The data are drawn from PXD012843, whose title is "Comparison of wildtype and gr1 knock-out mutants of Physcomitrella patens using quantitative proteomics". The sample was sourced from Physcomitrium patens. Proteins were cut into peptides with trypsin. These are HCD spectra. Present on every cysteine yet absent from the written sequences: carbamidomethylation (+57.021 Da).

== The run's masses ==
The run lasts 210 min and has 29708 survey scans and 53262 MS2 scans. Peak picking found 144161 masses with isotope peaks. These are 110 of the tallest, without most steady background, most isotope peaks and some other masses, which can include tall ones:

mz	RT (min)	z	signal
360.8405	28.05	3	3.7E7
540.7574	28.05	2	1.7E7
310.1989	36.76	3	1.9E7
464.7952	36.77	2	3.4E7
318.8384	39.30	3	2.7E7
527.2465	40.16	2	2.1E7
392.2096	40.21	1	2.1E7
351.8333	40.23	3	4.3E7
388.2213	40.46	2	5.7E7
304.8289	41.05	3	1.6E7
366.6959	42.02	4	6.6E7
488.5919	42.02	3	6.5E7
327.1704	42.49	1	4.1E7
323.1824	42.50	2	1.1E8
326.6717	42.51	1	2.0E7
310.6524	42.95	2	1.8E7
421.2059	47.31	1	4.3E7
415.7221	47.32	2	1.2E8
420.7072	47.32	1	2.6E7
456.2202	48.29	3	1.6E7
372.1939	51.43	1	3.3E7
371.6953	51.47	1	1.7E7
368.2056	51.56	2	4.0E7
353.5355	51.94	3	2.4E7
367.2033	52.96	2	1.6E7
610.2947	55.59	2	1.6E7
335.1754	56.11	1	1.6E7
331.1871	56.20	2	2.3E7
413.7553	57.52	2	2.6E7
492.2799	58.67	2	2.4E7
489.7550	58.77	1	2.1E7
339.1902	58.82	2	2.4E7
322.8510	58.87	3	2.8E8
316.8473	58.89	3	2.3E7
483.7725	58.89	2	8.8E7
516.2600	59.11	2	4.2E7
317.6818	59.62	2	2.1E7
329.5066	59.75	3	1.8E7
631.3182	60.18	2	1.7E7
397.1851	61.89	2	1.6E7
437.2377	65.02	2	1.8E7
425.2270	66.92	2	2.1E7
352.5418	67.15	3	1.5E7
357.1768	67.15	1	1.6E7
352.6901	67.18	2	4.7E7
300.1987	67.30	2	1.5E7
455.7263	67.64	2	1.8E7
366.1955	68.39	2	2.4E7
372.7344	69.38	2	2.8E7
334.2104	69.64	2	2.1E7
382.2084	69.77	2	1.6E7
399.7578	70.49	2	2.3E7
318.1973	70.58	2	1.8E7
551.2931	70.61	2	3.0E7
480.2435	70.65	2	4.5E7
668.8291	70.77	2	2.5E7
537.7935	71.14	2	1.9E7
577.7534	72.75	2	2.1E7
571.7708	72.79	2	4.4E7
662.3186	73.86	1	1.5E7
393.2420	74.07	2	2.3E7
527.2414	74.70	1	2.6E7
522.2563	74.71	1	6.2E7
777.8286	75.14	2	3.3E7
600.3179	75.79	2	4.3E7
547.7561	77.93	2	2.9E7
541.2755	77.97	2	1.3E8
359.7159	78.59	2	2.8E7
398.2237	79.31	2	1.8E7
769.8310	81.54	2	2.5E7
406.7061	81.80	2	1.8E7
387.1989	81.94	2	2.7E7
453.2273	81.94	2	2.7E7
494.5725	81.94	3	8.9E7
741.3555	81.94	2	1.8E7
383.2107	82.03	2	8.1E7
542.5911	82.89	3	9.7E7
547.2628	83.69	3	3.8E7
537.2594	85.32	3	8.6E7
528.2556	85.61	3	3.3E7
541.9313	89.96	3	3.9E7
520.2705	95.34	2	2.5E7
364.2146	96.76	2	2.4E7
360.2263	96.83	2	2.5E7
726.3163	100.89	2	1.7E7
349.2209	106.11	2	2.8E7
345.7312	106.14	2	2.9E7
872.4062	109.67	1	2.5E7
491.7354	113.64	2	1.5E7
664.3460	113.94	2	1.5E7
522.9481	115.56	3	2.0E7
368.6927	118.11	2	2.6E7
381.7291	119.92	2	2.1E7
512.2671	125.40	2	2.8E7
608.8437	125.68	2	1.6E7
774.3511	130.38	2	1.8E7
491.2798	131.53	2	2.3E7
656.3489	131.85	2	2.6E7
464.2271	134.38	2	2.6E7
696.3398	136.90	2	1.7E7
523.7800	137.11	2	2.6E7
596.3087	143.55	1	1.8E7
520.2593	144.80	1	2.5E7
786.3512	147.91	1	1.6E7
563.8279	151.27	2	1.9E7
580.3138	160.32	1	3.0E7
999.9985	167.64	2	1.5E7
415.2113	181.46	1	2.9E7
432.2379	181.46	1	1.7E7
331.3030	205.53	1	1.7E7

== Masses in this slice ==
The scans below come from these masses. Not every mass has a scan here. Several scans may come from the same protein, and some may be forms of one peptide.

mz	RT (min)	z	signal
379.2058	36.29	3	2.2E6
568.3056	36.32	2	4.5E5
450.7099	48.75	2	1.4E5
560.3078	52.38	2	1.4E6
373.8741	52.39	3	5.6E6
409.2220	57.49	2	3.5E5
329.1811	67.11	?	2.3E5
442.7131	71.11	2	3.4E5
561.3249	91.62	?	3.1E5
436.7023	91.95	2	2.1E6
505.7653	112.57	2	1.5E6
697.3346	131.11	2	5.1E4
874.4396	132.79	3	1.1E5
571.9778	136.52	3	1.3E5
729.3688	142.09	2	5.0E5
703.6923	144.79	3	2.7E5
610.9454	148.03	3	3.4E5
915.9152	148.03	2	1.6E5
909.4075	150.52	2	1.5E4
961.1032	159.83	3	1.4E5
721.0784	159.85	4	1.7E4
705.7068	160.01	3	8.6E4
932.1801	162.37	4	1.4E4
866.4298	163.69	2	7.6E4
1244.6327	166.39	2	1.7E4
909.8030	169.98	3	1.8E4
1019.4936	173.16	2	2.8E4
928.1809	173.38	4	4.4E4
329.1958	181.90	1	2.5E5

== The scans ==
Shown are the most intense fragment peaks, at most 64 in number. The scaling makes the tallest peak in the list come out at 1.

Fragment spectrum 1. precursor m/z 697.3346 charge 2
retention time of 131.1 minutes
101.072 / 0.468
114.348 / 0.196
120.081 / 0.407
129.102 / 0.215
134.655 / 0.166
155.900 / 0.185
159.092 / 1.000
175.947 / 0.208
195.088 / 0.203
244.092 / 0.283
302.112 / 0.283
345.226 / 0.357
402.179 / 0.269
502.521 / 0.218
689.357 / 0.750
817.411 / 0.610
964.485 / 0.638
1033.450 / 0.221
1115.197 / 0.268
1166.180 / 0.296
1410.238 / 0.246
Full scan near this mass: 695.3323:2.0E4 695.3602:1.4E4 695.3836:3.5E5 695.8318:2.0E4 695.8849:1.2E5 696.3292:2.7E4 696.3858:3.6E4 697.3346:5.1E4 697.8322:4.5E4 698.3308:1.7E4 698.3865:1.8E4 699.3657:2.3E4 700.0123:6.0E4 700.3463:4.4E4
Match: GADWFQGTADAVR
Estimated confidence: fairly confident, 90%
From: Glucose-1-phosphate adenylyltransferase (LOC112288026, A9TWI2)
Peaks accounted for: {"y3": 345.226, "y7": 689.357, "y8": 817.411, "y9": 964.485, "b3": 244.092, "a2": 101.072, "int DW": 302.112, "F immonium": 120.081, "W immonium": 159.092}

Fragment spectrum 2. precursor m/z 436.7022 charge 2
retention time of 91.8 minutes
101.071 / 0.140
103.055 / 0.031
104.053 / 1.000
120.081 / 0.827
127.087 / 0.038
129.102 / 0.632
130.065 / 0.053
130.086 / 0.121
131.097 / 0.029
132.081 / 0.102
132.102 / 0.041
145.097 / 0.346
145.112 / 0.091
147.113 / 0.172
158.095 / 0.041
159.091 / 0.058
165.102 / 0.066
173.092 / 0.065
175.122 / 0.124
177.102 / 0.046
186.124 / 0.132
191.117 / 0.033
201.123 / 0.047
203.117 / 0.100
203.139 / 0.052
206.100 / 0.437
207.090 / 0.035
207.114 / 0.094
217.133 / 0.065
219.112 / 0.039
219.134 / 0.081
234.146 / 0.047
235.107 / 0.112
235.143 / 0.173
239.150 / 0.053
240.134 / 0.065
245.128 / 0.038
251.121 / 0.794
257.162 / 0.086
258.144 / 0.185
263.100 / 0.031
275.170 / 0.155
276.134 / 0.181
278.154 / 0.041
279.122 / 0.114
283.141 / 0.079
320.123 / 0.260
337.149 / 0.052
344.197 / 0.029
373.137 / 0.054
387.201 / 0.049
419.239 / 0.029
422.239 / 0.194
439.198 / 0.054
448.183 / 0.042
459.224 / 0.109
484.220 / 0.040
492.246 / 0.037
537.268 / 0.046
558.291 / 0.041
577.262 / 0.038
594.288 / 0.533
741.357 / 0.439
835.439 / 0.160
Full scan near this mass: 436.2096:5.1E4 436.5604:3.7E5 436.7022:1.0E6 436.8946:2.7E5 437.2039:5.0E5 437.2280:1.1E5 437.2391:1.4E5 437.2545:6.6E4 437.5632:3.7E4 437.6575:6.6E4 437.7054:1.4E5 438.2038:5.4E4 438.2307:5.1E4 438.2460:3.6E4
Match: MFGDFQK
Estimated confidence: confident, 99%
From: transketolase (LOC112287251, A0A2K1JYG0)
Peaks accounted for: {"y1": 147.113, "y2": 275.170, "y3": 422.239, "y4": 537.268, "y5": 594.288, "y6": 741.357, "y1-H2O": 129.102, "y1-NH3": 130.086, "y2-H2O": 257.162, "y2-NH3": 258.144, "y5-NH3": 577.262, "a2": 251.121, "int DF-CO": 235.107, "int DF": 263.100, "int FQ": 276.134, "int FGD": 320.123, "int GDFQ": 448.183, "Q immonium": 101.071, "M immonium": 104.053, "F immonium": 120.081}

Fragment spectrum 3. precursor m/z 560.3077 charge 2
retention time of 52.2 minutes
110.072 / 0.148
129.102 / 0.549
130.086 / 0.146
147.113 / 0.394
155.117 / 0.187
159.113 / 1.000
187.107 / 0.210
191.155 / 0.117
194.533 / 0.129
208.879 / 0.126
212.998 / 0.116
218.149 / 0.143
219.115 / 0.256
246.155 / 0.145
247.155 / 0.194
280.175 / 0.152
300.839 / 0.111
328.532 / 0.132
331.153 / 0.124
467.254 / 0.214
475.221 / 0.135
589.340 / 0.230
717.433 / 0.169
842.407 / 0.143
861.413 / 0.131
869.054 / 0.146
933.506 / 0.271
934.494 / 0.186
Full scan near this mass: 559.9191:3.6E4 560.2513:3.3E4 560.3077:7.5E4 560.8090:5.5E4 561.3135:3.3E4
Match: SVTDKPTMIK
Estimated confidence: fairly confident, 90%
From: transketolase (LOC112287251, A0A2K1JYG0)
Peaks accounted for: {"y1": 147.113, "y5": 589.340, "y6": 717.433, "y8": 933.506, "y8 2+": 467.254, "b2": 187.107, "y1-H2O": 129.102, "y1-NH3": 130.086, "b8-H2O": 842.407, "a2": 159.113}

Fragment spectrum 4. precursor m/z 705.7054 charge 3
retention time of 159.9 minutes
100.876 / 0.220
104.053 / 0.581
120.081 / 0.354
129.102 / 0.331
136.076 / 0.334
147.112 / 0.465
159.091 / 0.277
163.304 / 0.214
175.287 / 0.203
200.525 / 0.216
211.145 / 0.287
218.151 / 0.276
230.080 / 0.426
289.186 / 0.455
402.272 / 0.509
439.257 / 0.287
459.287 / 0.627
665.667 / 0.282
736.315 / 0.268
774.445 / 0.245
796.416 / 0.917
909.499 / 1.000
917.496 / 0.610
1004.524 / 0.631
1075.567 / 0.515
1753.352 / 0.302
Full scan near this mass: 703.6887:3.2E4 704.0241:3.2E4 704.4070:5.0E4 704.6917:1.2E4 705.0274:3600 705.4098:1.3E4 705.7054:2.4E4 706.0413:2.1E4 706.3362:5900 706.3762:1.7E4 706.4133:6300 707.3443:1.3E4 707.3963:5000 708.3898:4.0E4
Match: DNKPDLILMASGSELEIAAK
Estimated confidence: confident, 99%
From: transketolase (LOC112287251, A0A2K1JYG0)
Peaks accounted for: {"y1": 147.112, "y2": 218.151, "y3": 289.186, "y4": 402.272, "y9": 917.496, "y10": 1004.524, "y11": 1075.567, "b2": 230.080, "b7": 796.416, "b8": 909.499, "y1-H2O": 129.102, "int PDLI": 439.257, "M immonium": 104.053}

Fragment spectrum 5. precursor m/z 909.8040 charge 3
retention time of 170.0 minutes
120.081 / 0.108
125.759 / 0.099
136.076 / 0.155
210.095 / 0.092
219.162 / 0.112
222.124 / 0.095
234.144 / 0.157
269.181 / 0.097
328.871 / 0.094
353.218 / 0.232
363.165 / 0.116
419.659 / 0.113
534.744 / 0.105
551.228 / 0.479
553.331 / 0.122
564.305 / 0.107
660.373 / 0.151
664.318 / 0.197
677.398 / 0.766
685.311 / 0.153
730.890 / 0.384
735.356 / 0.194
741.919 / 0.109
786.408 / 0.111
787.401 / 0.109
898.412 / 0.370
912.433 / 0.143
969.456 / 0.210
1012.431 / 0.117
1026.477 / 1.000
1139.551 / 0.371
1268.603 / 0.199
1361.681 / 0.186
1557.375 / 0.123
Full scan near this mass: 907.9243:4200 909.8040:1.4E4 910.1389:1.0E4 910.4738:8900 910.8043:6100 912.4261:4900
Match: [-17.0265]-QKLPNLPGTSIDNVQLGAYAISDDSK
Estimated confidence: confident, 99%
From: transketolase (LOC112287251, A0A2K1JYG0)
Peaks accounted for: {"y2": 234.144, "y5": 551.228, "y6": 664.318, "y7": 735.356, "y8": 898.412, "y9": 969.456, "y10": 1026.477, "y11": 1139.551, "b3": 353.218, "b5": 564.305, "b6": 677.398, "b13": 1361.681, "b14 2+": 730.890, "b2-H2O": 222.124, "b6-NH3": 660.373, "b15-NH3 2+": 786.408, "int GAYA": 363.165, "Y immonium": 136.076}

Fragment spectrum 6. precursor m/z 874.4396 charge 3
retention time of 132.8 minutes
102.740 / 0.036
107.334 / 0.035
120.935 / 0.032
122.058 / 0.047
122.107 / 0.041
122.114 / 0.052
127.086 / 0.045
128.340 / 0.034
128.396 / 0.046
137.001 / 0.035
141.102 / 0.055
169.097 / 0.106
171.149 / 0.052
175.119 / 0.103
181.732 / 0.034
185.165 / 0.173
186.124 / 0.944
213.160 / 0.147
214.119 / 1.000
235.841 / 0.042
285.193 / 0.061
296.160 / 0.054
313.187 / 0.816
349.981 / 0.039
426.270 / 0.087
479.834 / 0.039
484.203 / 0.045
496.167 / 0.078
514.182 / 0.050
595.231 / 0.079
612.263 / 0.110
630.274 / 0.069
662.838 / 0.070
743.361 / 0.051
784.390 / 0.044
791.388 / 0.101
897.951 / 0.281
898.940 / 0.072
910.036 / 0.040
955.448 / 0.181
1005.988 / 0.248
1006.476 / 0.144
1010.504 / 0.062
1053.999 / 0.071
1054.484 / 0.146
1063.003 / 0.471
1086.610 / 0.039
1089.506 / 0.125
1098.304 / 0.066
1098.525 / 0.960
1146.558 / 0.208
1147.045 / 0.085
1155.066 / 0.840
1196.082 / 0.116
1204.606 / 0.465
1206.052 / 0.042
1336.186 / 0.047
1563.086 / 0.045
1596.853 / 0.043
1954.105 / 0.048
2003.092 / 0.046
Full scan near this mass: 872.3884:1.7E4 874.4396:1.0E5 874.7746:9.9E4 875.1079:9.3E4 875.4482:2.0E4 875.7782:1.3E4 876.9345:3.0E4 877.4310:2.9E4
Match: NVVIANTDNVQEASRPEEGFYIR
Estimated confidence: confident, 99%
From: Glucose-1-phosphate adenylyltransferase (LOC112288026, A9TWI2)
Peaks accounted for: {"y1": 175.119, "y6": 784.390, "y8": 1010.504, "y11 2+": 662.838, "y13 2+": 791.388, "y15 2+": 897.951, "y16 2+": 955.448, "y17 2+": 1005.988, "y18 2+": 1063.003, "y19 2+": 1098.525, "y20 2+": 1155.066, "y21 2+": 1204.606, "b2": 214.119, "b3": 313.187, "b4": 426.270, "y18-H2O 2+": 1053.999, "y18-NH3 2+": 1054.484, "y19-H2O 2+": 1089.506, "y20-NH3 2+": 1146.558, "y21-NH3 2+": 1196.082, "b3-NH3": 296.160, "a2": 186.124, "a3": 285.193, "int VI-CO": 185.165, "int VI": 213.160}

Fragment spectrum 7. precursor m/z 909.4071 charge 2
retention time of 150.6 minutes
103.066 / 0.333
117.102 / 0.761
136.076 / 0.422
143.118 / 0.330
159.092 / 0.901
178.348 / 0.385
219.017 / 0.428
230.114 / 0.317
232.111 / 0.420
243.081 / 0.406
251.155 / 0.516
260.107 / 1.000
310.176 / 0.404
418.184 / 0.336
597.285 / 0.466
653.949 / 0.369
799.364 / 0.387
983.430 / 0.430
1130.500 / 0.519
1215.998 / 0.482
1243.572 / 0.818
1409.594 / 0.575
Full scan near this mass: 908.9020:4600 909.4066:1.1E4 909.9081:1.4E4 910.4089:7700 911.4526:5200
Match: VCWELFEEQSAEYK
Estimated confidence: fairly confident, 90%
From: transketolase (LOC112287251, A0A2K1JYG0)
Peaks accounted for: {"y2": 310.176, "y5": 597.285, "y8": 983.430, "y9": 1130.500, "y10": 1243.572, "b2": 260.107, "a2": 232.111, "a3": 418.184, "Y immonium": 136.076, "W immonium": 159.092}

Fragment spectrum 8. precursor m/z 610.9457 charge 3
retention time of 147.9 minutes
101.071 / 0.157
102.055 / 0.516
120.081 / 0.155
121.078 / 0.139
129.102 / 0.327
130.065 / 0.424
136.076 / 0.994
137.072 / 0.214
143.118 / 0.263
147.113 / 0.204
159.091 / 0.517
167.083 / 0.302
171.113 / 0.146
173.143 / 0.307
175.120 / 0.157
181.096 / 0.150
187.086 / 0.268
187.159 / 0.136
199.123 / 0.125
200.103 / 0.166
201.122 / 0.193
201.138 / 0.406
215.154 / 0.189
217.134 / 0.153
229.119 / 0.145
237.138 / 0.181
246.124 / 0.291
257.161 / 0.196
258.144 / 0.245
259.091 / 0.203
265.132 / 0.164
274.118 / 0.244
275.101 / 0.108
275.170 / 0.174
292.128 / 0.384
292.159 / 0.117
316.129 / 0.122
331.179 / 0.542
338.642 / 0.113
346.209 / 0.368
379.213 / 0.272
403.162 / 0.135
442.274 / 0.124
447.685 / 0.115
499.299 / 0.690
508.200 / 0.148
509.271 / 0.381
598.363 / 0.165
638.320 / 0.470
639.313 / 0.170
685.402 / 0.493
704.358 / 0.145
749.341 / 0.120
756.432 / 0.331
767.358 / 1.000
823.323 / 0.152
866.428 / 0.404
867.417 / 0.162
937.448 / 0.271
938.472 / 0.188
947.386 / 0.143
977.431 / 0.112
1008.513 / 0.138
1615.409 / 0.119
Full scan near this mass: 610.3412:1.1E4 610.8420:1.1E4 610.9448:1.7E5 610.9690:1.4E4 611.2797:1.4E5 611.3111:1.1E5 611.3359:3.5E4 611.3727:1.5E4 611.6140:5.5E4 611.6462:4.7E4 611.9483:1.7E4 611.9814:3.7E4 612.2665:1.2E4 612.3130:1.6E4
Match: YQSEWEAAVEEYAQK
Estimated confidence: confident, 99%
From: transketolase (LOC112287251, A0A2K1JYG0)
Peaks accounted for: {"y1": 147.113, "y2": 275.170, "y3": 346.209, "y4": 509.271, "y5": 638.320, "y6": 767.358, "y7": 866.428, "y8": 937.448, "y9": 1008.513, "b2": 292.128, "b4": 508.200, "b6": 823.323, "y1-H2O": 129.102, "y2-H2O": 257.161, "y2-NH3": 258.144, "y6-H2O": 749.341, "b2-H2O": 274.118, "b2-NH3": 275.101, "b8-H2O": 947.386, "int SEW": 403.162, "Q immonium": 101.071, "E immonium": 102.055, "Y immonium": 136.076, "W immonium": 159.091}

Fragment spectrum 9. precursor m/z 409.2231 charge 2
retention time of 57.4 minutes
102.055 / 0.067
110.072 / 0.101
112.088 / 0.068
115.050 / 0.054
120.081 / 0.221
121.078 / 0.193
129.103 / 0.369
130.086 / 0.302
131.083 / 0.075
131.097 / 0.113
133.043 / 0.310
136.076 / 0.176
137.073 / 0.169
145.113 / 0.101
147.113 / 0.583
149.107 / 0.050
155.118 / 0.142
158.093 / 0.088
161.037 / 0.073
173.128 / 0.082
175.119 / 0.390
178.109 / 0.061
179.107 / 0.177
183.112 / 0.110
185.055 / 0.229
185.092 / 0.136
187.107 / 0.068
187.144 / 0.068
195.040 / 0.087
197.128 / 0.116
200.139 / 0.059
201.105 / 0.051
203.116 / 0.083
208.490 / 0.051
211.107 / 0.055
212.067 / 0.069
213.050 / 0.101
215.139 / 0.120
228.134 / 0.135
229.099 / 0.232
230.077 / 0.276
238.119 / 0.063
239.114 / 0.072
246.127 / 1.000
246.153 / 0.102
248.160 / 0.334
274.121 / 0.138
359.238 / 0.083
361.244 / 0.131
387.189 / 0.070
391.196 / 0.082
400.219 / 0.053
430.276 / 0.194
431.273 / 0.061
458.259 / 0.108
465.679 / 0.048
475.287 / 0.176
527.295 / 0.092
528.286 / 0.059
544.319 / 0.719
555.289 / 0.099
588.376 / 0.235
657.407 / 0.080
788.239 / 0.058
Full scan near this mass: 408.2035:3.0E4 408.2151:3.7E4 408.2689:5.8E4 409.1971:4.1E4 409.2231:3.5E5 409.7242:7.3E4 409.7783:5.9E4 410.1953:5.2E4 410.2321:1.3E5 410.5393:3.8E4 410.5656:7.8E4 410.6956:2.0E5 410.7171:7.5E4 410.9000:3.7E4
Match: CLNALAR
Estimated confidence: confident, 98%
From: transketolase (LOC112287251, A0A2K1JYG0)
Peaks accounted for: {"y1": 175.119, "y2": 246.153, "y3": 359.238, "y4": 430.276, "y5": 544.319, "y6": 657.407, "b2": 274.121, "y1-NH3": 158.093, "y5-NH3": 527.295, "a1": 133.043, "a2": 246.127, "prec-H2O 2+": 400.219, "R-NH3 immonium": 112.088}

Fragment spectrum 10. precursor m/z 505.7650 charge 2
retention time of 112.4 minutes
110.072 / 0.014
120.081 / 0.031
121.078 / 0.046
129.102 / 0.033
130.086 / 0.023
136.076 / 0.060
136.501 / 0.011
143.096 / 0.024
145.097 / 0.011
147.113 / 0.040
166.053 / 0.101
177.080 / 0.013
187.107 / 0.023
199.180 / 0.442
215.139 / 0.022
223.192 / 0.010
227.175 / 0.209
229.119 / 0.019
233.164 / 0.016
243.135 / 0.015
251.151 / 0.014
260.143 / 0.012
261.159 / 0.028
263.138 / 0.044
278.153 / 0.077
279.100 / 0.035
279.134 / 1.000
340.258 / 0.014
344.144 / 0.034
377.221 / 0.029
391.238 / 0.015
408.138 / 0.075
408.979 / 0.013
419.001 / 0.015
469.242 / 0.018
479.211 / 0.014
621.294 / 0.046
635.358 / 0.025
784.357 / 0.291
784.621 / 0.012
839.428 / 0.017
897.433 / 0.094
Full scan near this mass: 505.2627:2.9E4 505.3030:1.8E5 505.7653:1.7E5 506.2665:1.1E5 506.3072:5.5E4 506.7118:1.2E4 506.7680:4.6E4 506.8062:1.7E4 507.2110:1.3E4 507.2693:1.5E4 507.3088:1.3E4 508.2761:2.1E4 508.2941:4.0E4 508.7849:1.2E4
Match: ILYDEVMK
Estimated confidence: confident, 99%
From: transketolase (LOC112287251, A0A2K1JYG0)
Peaks accounted for: {"y1": 147.113, "y2": 278.153, "y3": 377.221, "y5": 621.294, "y6": 784.357, "y7": 897.433, "b2": 227.175, "y1-H2O": 129.102, "y1-NH3": 130.086, "y2-H2O": 260.143, "a2": 199.180, "int EV": 229.119, "int DEV": 344.144, "int YDE": 408.138, "Y immonium": 136.076}

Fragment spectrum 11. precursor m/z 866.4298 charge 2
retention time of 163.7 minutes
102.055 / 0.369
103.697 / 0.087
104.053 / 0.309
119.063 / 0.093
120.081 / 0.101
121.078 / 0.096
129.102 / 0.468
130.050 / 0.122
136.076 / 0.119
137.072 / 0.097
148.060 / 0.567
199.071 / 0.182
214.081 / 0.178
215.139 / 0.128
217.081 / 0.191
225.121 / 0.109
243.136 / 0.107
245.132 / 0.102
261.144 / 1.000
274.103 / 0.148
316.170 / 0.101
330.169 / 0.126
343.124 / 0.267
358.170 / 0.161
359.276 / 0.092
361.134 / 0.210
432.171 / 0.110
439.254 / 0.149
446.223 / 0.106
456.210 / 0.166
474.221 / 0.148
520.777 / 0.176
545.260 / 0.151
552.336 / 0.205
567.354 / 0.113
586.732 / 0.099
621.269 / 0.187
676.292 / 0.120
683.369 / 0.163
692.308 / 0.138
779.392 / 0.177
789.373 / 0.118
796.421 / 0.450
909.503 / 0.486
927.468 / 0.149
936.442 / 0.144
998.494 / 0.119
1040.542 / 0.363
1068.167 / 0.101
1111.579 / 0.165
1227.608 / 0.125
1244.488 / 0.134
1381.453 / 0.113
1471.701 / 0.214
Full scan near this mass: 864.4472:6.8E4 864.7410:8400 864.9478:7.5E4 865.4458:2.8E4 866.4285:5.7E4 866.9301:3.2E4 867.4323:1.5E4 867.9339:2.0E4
Compared with scan 4, the neutral mass is about 383.25 Da lighter. Shared peaks include scan 4's b7 and b8. Shifted by that mass: scan 4's y10 to 621.269 (y6 here), y11 to 692.308 (y7 here).
Match: DNKPDLILMASGSELE
Estimated confidence: fairly confident, 90%
From: transketolase (LOC112287251, A0A2K1JYG0)
Peaks accounted for: {"y1": 148.060, "y2": 261.144, "y6": 621.269, "y7": 692.308, "y9": 936.442, "b3": 358.170, "b7": 796.421, "b8": 909.503, "b9": 1040.542, "b9 2+": 520.777, "b10": 1111.579, "b14": 1471.701, "y1-H2O": 130.050, "y2-H2O": 243.136, "b7-NH3": 779.392, "int SE-H2O": 199.071, "int SE": 217.081, "int LM": 245.132, "int GSE": 274.103, "int LMA": 316.170, "int SGSE": 361.134, "int PDLI": 439.254, "int PDLIL": 552.336, "E immonium": 102.055, "M immonium": 104.053}

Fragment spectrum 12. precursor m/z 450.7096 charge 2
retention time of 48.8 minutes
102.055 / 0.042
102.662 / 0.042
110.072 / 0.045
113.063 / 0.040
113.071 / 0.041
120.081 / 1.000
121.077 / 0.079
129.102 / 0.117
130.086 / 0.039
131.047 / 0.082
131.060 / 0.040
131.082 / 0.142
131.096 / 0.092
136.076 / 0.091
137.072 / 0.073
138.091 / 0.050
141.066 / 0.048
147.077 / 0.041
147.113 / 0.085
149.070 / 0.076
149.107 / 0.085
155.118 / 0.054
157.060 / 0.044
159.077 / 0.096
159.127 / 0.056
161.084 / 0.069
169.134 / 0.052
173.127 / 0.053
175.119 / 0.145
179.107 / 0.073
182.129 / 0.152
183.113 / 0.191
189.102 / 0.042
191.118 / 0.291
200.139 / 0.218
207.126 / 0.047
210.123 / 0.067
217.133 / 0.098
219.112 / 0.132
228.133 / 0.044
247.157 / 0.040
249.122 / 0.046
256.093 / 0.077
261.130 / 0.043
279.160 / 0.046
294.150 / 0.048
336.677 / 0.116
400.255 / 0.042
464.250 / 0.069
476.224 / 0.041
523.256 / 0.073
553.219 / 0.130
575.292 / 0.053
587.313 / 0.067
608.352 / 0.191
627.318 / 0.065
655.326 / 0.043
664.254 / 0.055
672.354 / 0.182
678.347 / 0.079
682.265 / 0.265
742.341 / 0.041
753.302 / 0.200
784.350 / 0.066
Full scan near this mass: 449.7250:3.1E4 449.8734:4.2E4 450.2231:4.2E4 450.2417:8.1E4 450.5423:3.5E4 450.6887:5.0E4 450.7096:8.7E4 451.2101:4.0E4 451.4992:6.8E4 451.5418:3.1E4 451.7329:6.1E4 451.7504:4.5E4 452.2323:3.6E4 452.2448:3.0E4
Match: ASDYGLM[+15.9949]K
Estimated confidence: fairly confident, 90%
From: Glucose-1-phosphate adenylyltransferase (LOC112288026, A9TWI2)
Peaks accounted for: {"y1": 147.113, "y2": 294.150, "y4": 464.250, "y5": 627.318, "y6": 742.341, "b2": 159.077, "y1-H2O": 129.102, "y1-NH3": 130.086, "y4-CH4SO": 400.255, "y6-CH4SO": 678.347, "b2-H2O": 141.066, "b3-H2O": 256.093, "a2": 131.082, "Y immonium": 136.076}

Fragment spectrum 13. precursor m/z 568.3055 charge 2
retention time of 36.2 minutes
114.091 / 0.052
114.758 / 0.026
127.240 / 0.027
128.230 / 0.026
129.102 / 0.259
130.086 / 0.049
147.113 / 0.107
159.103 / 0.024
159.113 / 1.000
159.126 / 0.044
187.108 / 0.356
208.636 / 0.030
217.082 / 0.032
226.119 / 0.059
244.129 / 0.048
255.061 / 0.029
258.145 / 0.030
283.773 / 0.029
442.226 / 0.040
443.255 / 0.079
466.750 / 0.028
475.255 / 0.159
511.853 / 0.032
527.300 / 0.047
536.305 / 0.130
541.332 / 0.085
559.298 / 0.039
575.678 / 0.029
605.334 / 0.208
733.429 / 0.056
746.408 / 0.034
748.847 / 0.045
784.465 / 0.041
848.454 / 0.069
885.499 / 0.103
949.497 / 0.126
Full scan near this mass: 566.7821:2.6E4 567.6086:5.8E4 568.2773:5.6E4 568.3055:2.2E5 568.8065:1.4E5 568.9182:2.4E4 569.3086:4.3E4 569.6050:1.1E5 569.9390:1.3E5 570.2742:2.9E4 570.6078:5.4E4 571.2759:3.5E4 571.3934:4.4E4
Against scan 3, this peptide measures about 16.00 Da heavier. Recurring here: scan 3's b2 and y1. Moved by the same mass, divided by the ion's charge: that scan's y5 to 605.334, y6 to 733.429, y8 to 949.497, y8 2+ to 475.255.
Match: SVTDKPTM[+15.9949]IK
Estimated confidence: confident, 99%
From: transketolase (LOC112287251, A0A2K1JYG0)
Peaks accounted for: {"y1": 147.113, "y5": 605.334, "y6": 733.429, "y7": 848.454, "y8": 949.497, "y8 2+": 475.255, "b2": 187.108, "y1-H2O": 129.102, "y1-NH3": 130.086, "y5-CH4SO": 541.332, "y8-CH4SO": 885.499, "y8-CH4SO 2+": 443.255, "a2": 159.113, "prec-CH4SO 2+": 536.305, "prec-H2O 2+": 559.298, "int TD": 217.082, "int DK": 244.129}

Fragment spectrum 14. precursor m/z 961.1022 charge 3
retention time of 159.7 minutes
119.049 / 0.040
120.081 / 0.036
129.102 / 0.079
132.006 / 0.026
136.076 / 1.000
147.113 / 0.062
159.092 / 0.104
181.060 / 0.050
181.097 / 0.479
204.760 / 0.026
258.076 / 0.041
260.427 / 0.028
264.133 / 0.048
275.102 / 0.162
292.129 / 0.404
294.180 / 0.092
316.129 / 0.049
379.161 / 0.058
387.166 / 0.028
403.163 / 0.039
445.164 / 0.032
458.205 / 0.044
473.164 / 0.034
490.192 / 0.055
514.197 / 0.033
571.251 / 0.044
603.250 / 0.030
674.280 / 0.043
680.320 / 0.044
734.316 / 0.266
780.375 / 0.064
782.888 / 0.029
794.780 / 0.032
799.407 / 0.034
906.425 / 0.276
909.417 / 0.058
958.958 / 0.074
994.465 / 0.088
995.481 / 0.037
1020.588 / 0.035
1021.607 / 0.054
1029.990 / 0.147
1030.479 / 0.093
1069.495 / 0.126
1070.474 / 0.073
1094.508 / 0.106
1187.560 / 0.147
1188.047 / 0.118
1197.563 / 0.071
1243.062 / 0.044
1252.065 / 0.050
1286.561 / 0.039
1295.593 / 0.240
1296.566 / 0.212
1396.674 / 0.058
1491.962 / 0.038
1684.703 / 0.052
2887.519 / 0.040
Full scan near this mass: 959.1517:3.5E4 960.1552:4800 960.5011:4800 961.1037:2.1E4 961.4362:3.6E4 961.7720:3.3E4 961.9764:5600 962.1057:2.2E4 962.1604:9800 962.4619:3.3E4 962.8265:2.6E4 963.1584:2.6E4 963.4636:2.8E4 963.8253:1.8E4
Relative to scan 8, the neutral mass is about 1050.47 Da heavier. The peaks in common include that scan's b2 and y1. Shifted by that mass: scan 8's y3 to 1396.674 (y12 here).
Match: YQSEWEAAVEEYAQKYPEEGAEFK
Estimated confidence: confident, 99%
From: transketolase (LOC112287251, A0A2K1JYG0)
Peaks accounted for: {"y1": 147.113, "y2": 294.180, "y6": 680.320, "y8": 906.425, "y9": 1069.495, "y10": 1197.563, "y12": 1396.674, "y13 2+": 780.375, "y15 2+": 909.417, "y16 2+": 958.958, "y17 2+": 994.465, "y18 2+": 1029.990, "y19 2+": 1094.508, "y20 2+": 1187.560, "y21 2+": 1252.065, "y22 2+": 1295.593, "b2": 292.129, "b3": 379.161, "b14": 1684.703, "y1-H2O": 129.102, "y21-H2O 2+": 1243.062, "y22-H2O 2+": 1286.561, "b2-NH3": 275.102, "b4-H2O": 490.192, "a2": 264.133, "int EW": 316.129, "int WEA": 387.166, "int SEW": 403.163, "int WEAA": 458.205, "F immonium": 120.081, "Y immonium": 136.076, "W immonium": 159.092}

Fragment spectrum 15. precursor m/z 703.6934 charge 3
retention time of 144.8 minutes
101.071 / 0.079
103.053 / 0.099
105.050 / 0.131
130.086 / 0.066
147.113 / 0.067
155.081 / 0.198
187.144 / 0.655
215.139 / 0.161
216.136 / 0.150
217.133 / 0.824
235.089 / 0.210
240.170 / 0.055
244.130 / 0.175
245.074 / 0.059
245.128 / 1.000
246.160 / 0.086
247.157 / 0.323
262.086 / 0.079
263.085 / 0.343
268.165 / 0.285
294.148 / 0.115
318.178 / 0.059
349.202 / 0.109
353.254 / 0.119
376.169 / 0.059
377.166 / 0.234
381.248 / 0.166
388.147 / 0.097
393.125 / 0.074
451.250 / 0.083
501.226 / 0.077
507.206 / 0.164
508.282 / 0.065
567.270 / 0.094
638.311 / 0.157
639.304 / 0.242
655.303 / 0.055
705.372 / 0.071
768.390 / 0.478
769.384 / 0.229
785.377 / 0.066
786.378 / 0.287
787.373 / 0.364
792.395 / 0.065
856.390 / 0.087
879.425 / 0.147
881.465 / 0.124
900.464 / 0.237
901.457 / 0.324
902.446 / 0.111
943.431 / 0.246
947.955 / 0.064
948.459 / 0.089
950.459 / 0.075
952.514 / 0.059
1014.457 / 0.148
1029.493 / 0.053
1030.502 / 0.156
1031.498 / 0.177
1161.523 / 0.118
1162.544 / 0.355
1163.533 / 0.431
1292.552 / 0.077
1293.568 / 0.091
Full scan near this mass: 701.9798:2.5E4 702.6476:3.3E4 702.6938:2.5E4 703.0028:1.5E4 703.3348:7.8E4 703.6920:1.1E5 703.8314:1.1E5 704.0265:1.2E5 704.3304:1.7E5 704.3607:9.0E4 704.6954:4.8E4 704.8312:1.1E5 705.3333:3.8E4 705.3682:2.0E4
Match: TLPGLIGGSADLASSNM[+15.9949]TLM[+15.9949]K
Estimated confidence: fairly confident, 90%
From: transketolase (LOC112287251, A0A2K1JYG0)
Peaks accounted for: {"y1": 147.113, "y2": 294.148, "y4": 508.282, "y5": 655.303, "y7": 856.390, "y8": 943.431, "y9": 1014.457, "y19 2+": 947.955, "b2": 215.139, "y1-NH3": 130.086, "y7-CH4SO": 792.395, "y8-CH4SO": 879.425, "y9-CH4SO": 950.459, "a2": 187.144, "y19 2+ iso1": 948.459}

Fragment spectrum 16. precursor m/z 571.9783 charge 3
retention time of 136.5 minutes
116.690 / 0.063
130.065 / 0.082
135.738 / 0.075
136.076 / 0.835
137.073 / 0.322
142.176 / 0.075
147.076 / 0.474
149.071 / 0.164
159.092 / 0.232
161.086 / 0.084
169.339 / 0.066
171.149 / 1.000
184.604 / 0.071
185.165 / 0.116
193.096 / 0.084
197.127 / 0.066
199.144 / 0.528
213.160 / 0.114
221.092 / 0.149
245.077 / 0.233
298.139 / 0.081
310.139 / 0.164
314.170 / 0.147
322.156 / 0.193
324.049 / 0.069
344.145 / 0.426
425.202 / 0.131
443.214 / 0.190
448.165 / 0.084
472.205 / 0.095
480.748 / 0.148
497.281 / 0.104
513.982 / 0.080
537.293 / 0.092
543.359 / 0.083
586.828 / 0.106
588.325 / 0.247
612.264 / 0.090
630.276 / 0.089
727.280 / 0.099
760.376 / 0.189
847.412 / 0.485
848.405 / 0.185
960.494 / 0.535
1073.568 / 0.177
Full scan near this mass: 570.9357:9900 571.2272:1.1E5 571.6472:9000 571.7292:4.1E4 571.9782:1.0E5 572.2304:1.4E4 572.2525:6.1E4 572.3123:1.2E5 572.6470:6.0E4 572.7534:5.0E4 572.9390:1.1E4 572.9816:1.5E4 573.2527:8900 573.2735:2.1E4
Match: VVEDVVILSGDHLYR
Estimated confidence: confident, 99%
From: Glucose-1-phosphate adenylyltransferase (LOC112288026, A9TWI2)
Peaks accounted for: {"y4": 588.325, "y6": 760.376, "y7": 847.412, "y8": 960.494, "y8 2+": 480.748, "y9": 1073.568, "y9 2+": 537.293, "y10 2+": 586.828, "b2": 199.144, "b4": 443.214, "b4-H2O": 425.202, "a2": 171.149, "int VI-CO": 185.165, "int VI": 213.160, "int ED": 245.077, "int DVV": 314.170, "int VED": 344.145, "Y immonium": 136.076}

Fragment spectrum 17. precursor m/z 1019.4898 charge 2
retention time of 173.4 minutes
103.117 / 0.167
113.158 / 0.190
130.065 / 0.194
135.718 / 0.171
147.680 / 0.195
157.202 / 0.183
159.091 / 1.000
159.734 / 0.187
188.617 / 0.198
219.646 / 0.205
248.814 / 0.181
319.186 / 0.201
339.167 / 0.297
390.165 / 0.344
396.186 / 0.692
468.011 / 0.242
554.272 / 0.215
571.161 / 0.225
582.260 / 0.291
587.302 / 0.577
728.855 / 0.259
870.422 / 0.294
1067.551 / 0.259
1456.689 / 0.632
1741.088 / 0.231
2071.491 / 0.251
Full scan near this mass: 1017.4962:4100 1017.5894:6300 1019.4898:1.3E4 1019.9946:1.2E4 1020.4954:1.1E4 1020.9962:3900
Match: [-17.0265]-QNLGWPYEPFHVPDEVK
Estimated confidence: fairly confident, 90%
From: transketolase (LOC112287251, A0A2K1JYG0)
Peaks accounted for: {"y5": 587.302, "y9": 1067.551, "y12": 1456.689, "y12 2+": 728.855, "b3": 339.167, "b4": 396.186, "b5": 582.260, "a5": 554.272, "int PYE": 390.165, "W immonium": 159.091}

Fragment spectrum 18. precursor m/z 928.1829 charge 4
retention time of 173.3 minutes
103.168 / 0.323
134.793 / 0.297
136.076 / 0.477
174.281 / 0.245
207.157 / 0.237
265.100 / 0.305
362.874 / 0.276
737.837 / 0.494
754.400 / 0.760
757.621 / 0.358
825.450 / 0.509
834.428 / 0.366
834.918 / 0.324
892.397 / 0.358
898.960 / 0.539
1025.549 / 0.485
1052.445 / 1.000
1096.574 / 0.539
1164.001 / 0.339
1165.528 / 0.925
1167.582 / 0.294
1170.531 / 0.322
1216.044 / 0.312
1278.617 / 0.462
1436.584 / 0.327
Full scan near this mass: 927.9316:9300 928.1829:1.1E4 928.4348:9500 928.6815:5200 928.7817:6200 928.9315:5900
Match: IVDHYTYCILGDGCNMEGISNEAASLAGHWGLGK with an M+1 precursor
Estimated confidence: fairly confident, 90%
From: transketolase (LOC112287251, A0A2K1JYG0)
Peaks accounted for: {"y7": 754.400, "y8": 825.450, "y10": 1025.549, "y11": 1096.574, "y17 2+": 834.428, "y18 2+": 898.960, "y24 2+": 1216.044, "b8": 1052.445, "b9": 1165.528, "b10": 1278.617, "Y immonium": 136.076}

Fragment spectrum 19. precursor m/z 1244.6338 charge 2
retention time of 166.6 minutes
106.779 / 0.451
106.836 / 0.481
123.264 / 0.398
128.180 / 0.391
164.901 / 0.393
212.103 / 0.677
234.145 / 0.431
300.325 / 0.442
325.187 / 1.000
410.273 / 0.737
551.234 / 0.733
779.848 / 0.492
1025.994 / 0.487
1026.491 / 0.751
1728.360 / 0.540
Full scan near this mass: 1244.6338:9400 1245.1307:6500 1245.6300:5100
Against scan 5, this peptide measures about 239.14 Da lighter. The peaks in common include that scan's y2, y5 and y10.
Match: LPNLPGTSIDNVQLGAYAISDDSK
Estimated confidence: tentative, 60%
From: transketolase (LOC112287251, A0A2K1JYG0), if the peptide is right
Peaks accounted for: {"y2": 234.145, "y5": 551.234, "y10": 1026.491, "y20 2+": 1025.994, "b3": 325.187, "int PN": 212.103}

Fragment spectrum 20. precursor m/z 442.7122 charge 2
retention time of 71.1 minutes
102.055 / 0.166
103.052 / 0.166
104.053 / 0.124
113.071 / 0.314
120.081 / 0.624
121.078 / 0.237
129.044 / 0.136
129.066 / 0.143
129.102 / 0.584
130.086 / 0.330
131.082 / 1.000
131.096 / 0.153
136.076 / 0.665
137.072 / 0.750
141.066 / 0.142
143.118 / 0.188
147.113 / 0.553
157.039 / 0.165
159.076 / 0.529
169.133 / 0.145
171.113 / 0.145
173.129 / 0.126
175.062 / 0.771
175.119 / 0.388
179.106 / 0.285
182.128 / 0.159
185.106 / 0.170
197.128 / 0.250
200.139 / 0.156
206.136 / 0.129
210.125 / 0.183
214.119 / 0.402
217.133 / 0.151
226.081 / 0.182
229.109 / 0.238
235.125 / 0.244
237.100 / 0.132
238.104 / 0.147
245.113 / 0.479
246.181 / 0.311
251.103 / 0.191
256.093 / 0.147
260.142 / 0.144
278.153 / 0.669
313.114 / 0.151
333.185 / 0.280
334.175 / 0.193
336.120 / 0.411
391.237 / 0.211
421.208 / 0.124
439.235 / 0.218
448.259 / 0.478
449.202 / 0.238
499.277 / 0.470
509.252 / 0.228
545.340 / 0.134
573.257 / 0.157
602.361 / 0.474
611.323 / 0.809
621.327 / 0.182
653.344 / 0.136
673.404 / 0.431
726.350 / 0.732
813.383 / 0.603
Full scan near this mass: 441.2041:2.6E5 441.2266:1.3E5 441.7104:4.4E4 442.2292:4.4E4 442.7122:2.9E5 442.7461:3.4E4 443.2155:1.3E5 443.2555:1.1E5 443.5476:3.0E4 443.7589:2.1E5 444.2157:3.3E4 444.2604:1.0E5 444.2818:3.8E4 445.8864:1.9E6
Relative to scan 12, the neutral mass is about 15.99 Da lighter. The peaks in common include scan 12's b2 and y1. Moved by the same mass: that scan's y2 to 278.153, y4 to 448.259, y5 to 611.323, y6 to 726.350.
Match: ASDYGLMK
Estimated confidence: confident, 99%
From: Glucose-1-phosphate adenylyltransferase (LOC112288026, A9TWI2)
Peaks accounted for: {"y1": 147.113, "y2": 278.153, "y3": 391.237, "y4": 448.259, "y5": 611.323, "y6": 726.350, "y7": 813.383, "b2": 159.076, "y1-H2O": 129.102, "y1-NH3": 130.086, "y2-H2O": 260.142, "b2-H2O": 141.066, "b3-H2O": 256.093, "a2": 131.082, "int YGL": 334.175, "int DYG": 336.120, "int DYGL": 449.202, "M immonium": 104.053, "Y immonium": 136.076}

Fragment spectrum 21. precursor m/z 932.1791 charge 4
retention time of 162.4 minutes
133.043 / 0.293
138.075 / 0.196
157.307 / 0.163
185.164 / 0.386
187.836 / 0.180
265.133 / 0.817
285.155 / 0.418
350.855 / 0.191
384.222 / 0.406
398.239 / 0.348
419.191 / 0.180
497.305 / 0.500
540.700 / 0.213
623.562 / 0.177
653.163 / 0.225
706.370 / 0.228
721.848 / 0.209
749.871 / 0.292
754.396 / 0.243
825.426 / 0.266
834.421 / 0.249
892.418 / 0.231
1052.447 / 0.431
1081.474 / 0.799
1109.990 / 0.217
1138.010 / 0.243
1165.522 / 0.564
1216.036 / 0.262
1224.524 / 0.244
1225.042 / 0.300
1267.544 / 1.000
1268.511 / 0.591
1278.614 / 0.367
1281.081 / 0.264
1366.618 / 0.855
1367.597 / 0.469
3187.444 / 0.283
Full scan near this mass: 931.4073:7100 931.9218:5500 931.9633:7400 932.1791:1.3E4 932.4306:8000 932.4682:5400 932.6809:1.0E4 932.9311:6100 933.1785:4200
Match: IVDHYTYCILGDGCNM[+15.9949]EGISNEAASLAGHWGLGK with an M+1 precursor
Estimated confidence: doubtful, 30%
Lower-ranked matches: IVDHYTYCILGDGCN[+0.9840]M[+15.9949]EGISNEAASLAGHWGLGK [doubtful, 20%]; IVDHYTYCILGDGCNM[+15.9949]EGISN[+0.9840]EAASLAGHWGLGK [doubtful, 10%]
The 1 Da shift has two readings: isotope or deamidation.
From: transketolase (LOC112287251, A0A2K1JYG0), if the peptide is right
Fragments explained for the leading candidate: {"y7": 754.396, "y8": 825.426, "y17 2+": 834.421, "y22 2+": 1138.010, "b7": 892.418, "b8": 1052.447, "b9": 1165.522, "b10": 1278.614, "a2": 185.164, "C(cam) immonium": 133.043}

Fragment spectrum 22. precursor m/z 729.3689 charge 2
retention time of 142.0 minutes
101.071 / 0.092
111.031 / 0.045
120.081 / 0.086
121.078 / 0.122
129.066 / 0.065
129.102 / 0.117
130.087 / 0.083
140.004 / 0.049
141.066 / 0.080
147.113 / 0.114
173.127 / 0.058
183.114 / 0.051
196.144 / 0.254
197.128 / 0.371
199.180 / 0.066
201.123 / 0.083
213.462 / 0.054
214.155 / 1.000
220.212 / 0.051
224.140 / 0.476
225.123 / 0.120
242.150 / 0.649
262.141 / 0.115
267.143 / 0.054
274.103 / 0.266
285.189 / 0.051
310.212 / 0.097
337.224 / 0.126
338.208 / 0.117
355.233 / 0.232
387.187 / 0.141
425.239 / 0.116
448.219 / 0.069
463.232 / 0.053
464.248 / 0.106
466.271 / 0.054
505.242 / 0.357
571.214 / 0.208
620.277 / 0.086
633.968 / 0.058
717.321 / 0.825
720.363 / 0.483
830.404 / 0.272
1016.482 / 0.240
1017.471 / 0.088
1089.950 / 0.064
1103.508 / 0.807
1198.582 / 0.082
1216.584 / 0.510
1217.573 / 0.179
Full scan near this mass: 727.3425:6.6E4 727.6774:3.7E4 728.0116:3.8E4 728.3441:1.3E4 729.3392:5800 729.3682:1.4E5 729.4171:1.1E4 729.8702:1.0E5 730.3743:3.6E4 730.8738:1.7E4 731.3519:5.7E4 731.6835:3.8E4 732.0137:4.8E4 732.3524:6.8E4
Match: QLISGELPDGWDK
Estimated confidence: confident, 99%
From: a variant or close relative of transketolase (LOC112287251, A0A2K1JYG0)
Peaks accounted for: {"y1": 147.113, "y2": 262.141, "y3": 448.219, "y4": 505.242, "y6": 717.321, "y7": 830.404, "y10": 1103.508, "y11": 1216.584, "b2": 242.150, "b3": 355.233, "y1-H2O": 129.102, "y1-NH3": 130.087, "y11-H2O": 1198.582, "b2-H2O": 224.140, "b2-NH3": 225.123, "b3-H2O": 337.224, "b3-NH3": 338.208, "b4-NH3": 425.239, "a1": 101.071, "a2": 214.155, "prec-H2O 2+": 720.363, "int IS-CO": 173.127, "int IS-H2O": 183.114, "int IS": 201.123, "int SGE": 274.103, "int ISGE": 387.187, "int PDGWD": 571.214}

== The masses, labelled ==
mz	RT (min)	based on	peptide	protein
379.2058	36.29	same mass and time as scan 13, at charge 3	SVTDKPTM[+15.9949]IK	transketolase (A0A2K1JYG0)
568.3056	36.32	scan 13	SVTDKPTM[+15.9949]IK	transketolase (A0A2K1JYG0)
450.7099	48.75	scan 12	ASDYGLM[+15.9949]K	Glucose-1-phosphate adenylyltransferase (A9TWI2)
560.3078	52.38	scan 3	SVTDKPTMIK	transketolase (A0A2K1JYG0)
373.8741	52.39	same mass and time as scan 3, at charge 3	SVTDKPTMIK	transketolase (A0A2K1JYG0)
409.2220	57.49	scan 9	CLNALAR	transketolase (A0A2K1JYG0)
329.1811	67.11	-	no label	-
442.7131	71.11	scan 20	ASDYGLMK	Glucose-1-phosphate adenylyltransferase (A9TWI2)
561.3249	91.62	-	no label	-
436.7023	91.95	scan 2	MFGDFQK	transketolase (A0A2K1JYG0)
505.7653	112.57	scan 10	ILYDEVMK	transketolase (A0A2K1JYG0)
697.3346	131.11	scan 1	GADWFQGTADAVR	Glucose-1-phosphate adenylyltransferase (A9TWI2)
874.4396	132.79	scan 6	NVVIANTDNVQEASRPEEGFYIR	Glucose-1-phosphate adenylyltransferase (A9TWI2)
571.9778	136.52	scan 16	VVEDVVILSGDHLYR	Glucose-1-phosphate adenylyltransferase (A9TWI2)
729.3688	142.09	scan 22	QLISGELPDGWDK	a variant or close relative of transketolase (A0A2K1JYG0)
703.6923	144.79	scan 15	TLPGLIGGSADLASSNM[+15.9949]TLM[+15.9949]K	transketolase (A0A2K1JYG0)
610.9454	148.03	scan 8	YQSEWEAAVEEYAQK	transketolase (A0A2K1JYG0)
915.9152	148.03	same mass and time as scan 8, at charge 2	YQSEWEAAVEEYAQK	transketolase (A0A2K1JYG0)
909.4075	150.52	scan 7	VCWELFEEQSAEYK	transketolase (A0A2K1JYG0)
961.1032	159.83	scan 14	YQSEWEAAVEEYAQKYPEEGAEFK	transketolase (A0A2K1JYG0)
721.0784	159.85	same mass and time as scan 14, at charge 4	YQSEWEAAVEEYAQKYPEEGAEFK	transketolase (A0A2K1JYG0)
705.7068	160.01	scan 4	DNKPDLILMASGSELEIAAK	transketolase (A0A2K1JYG0)
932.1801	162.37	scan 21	IVDHYTYCILGDGCNM[+15.9949]EGISNEAASLAGHWGLGK with an M+1 precursor (only a guess)	transketolase (A0A2K1JYG0), if the peptide is right
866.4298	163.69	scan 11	DNKPDLILMASGSELE	transketolase (A0A2K1JYG0)
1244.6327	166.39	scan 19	LPNLPGTSIDNVQLGAYAISDDSK (uncertain)	transketolase (A0A2K1JYG0), if the peptide is right
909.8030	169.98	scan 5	[-17.0265]-QKLPNLPGTSIDNVQLGAYAISDDSK	transketolase (A0A2K1JYG0)
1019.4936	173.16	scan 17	[-17.0265]-QNLGWPYEPFHVPDEVK	transketolase (A0A2K1JYG0)
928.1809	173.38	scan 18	IVDHYTYCILGDGCNMEGISNEAASLAGHWGLGK with an M+1 precursor	transketolase (A0A2K1JYG0)
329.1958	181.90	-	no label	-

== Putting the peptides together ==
- Scans 1, 6, 12, 16 and 20: 4 peptides of Glucose-1-phosphate adenylyltransferase (LOC112288026, A9TWI2). These scans cover residues 193-205, 218-232, 261-268 and 492-514 of its 532 residues.
- Scans 2, 3, 4, 5, 7, 8, 9, 10, 11, 13, 14, 15, 17, 18 and 22: 14 peptides of transketolase (LOC112287251, A0A2K1JYG0) or of its close relatives. Scans 19 and 21 may belong here too.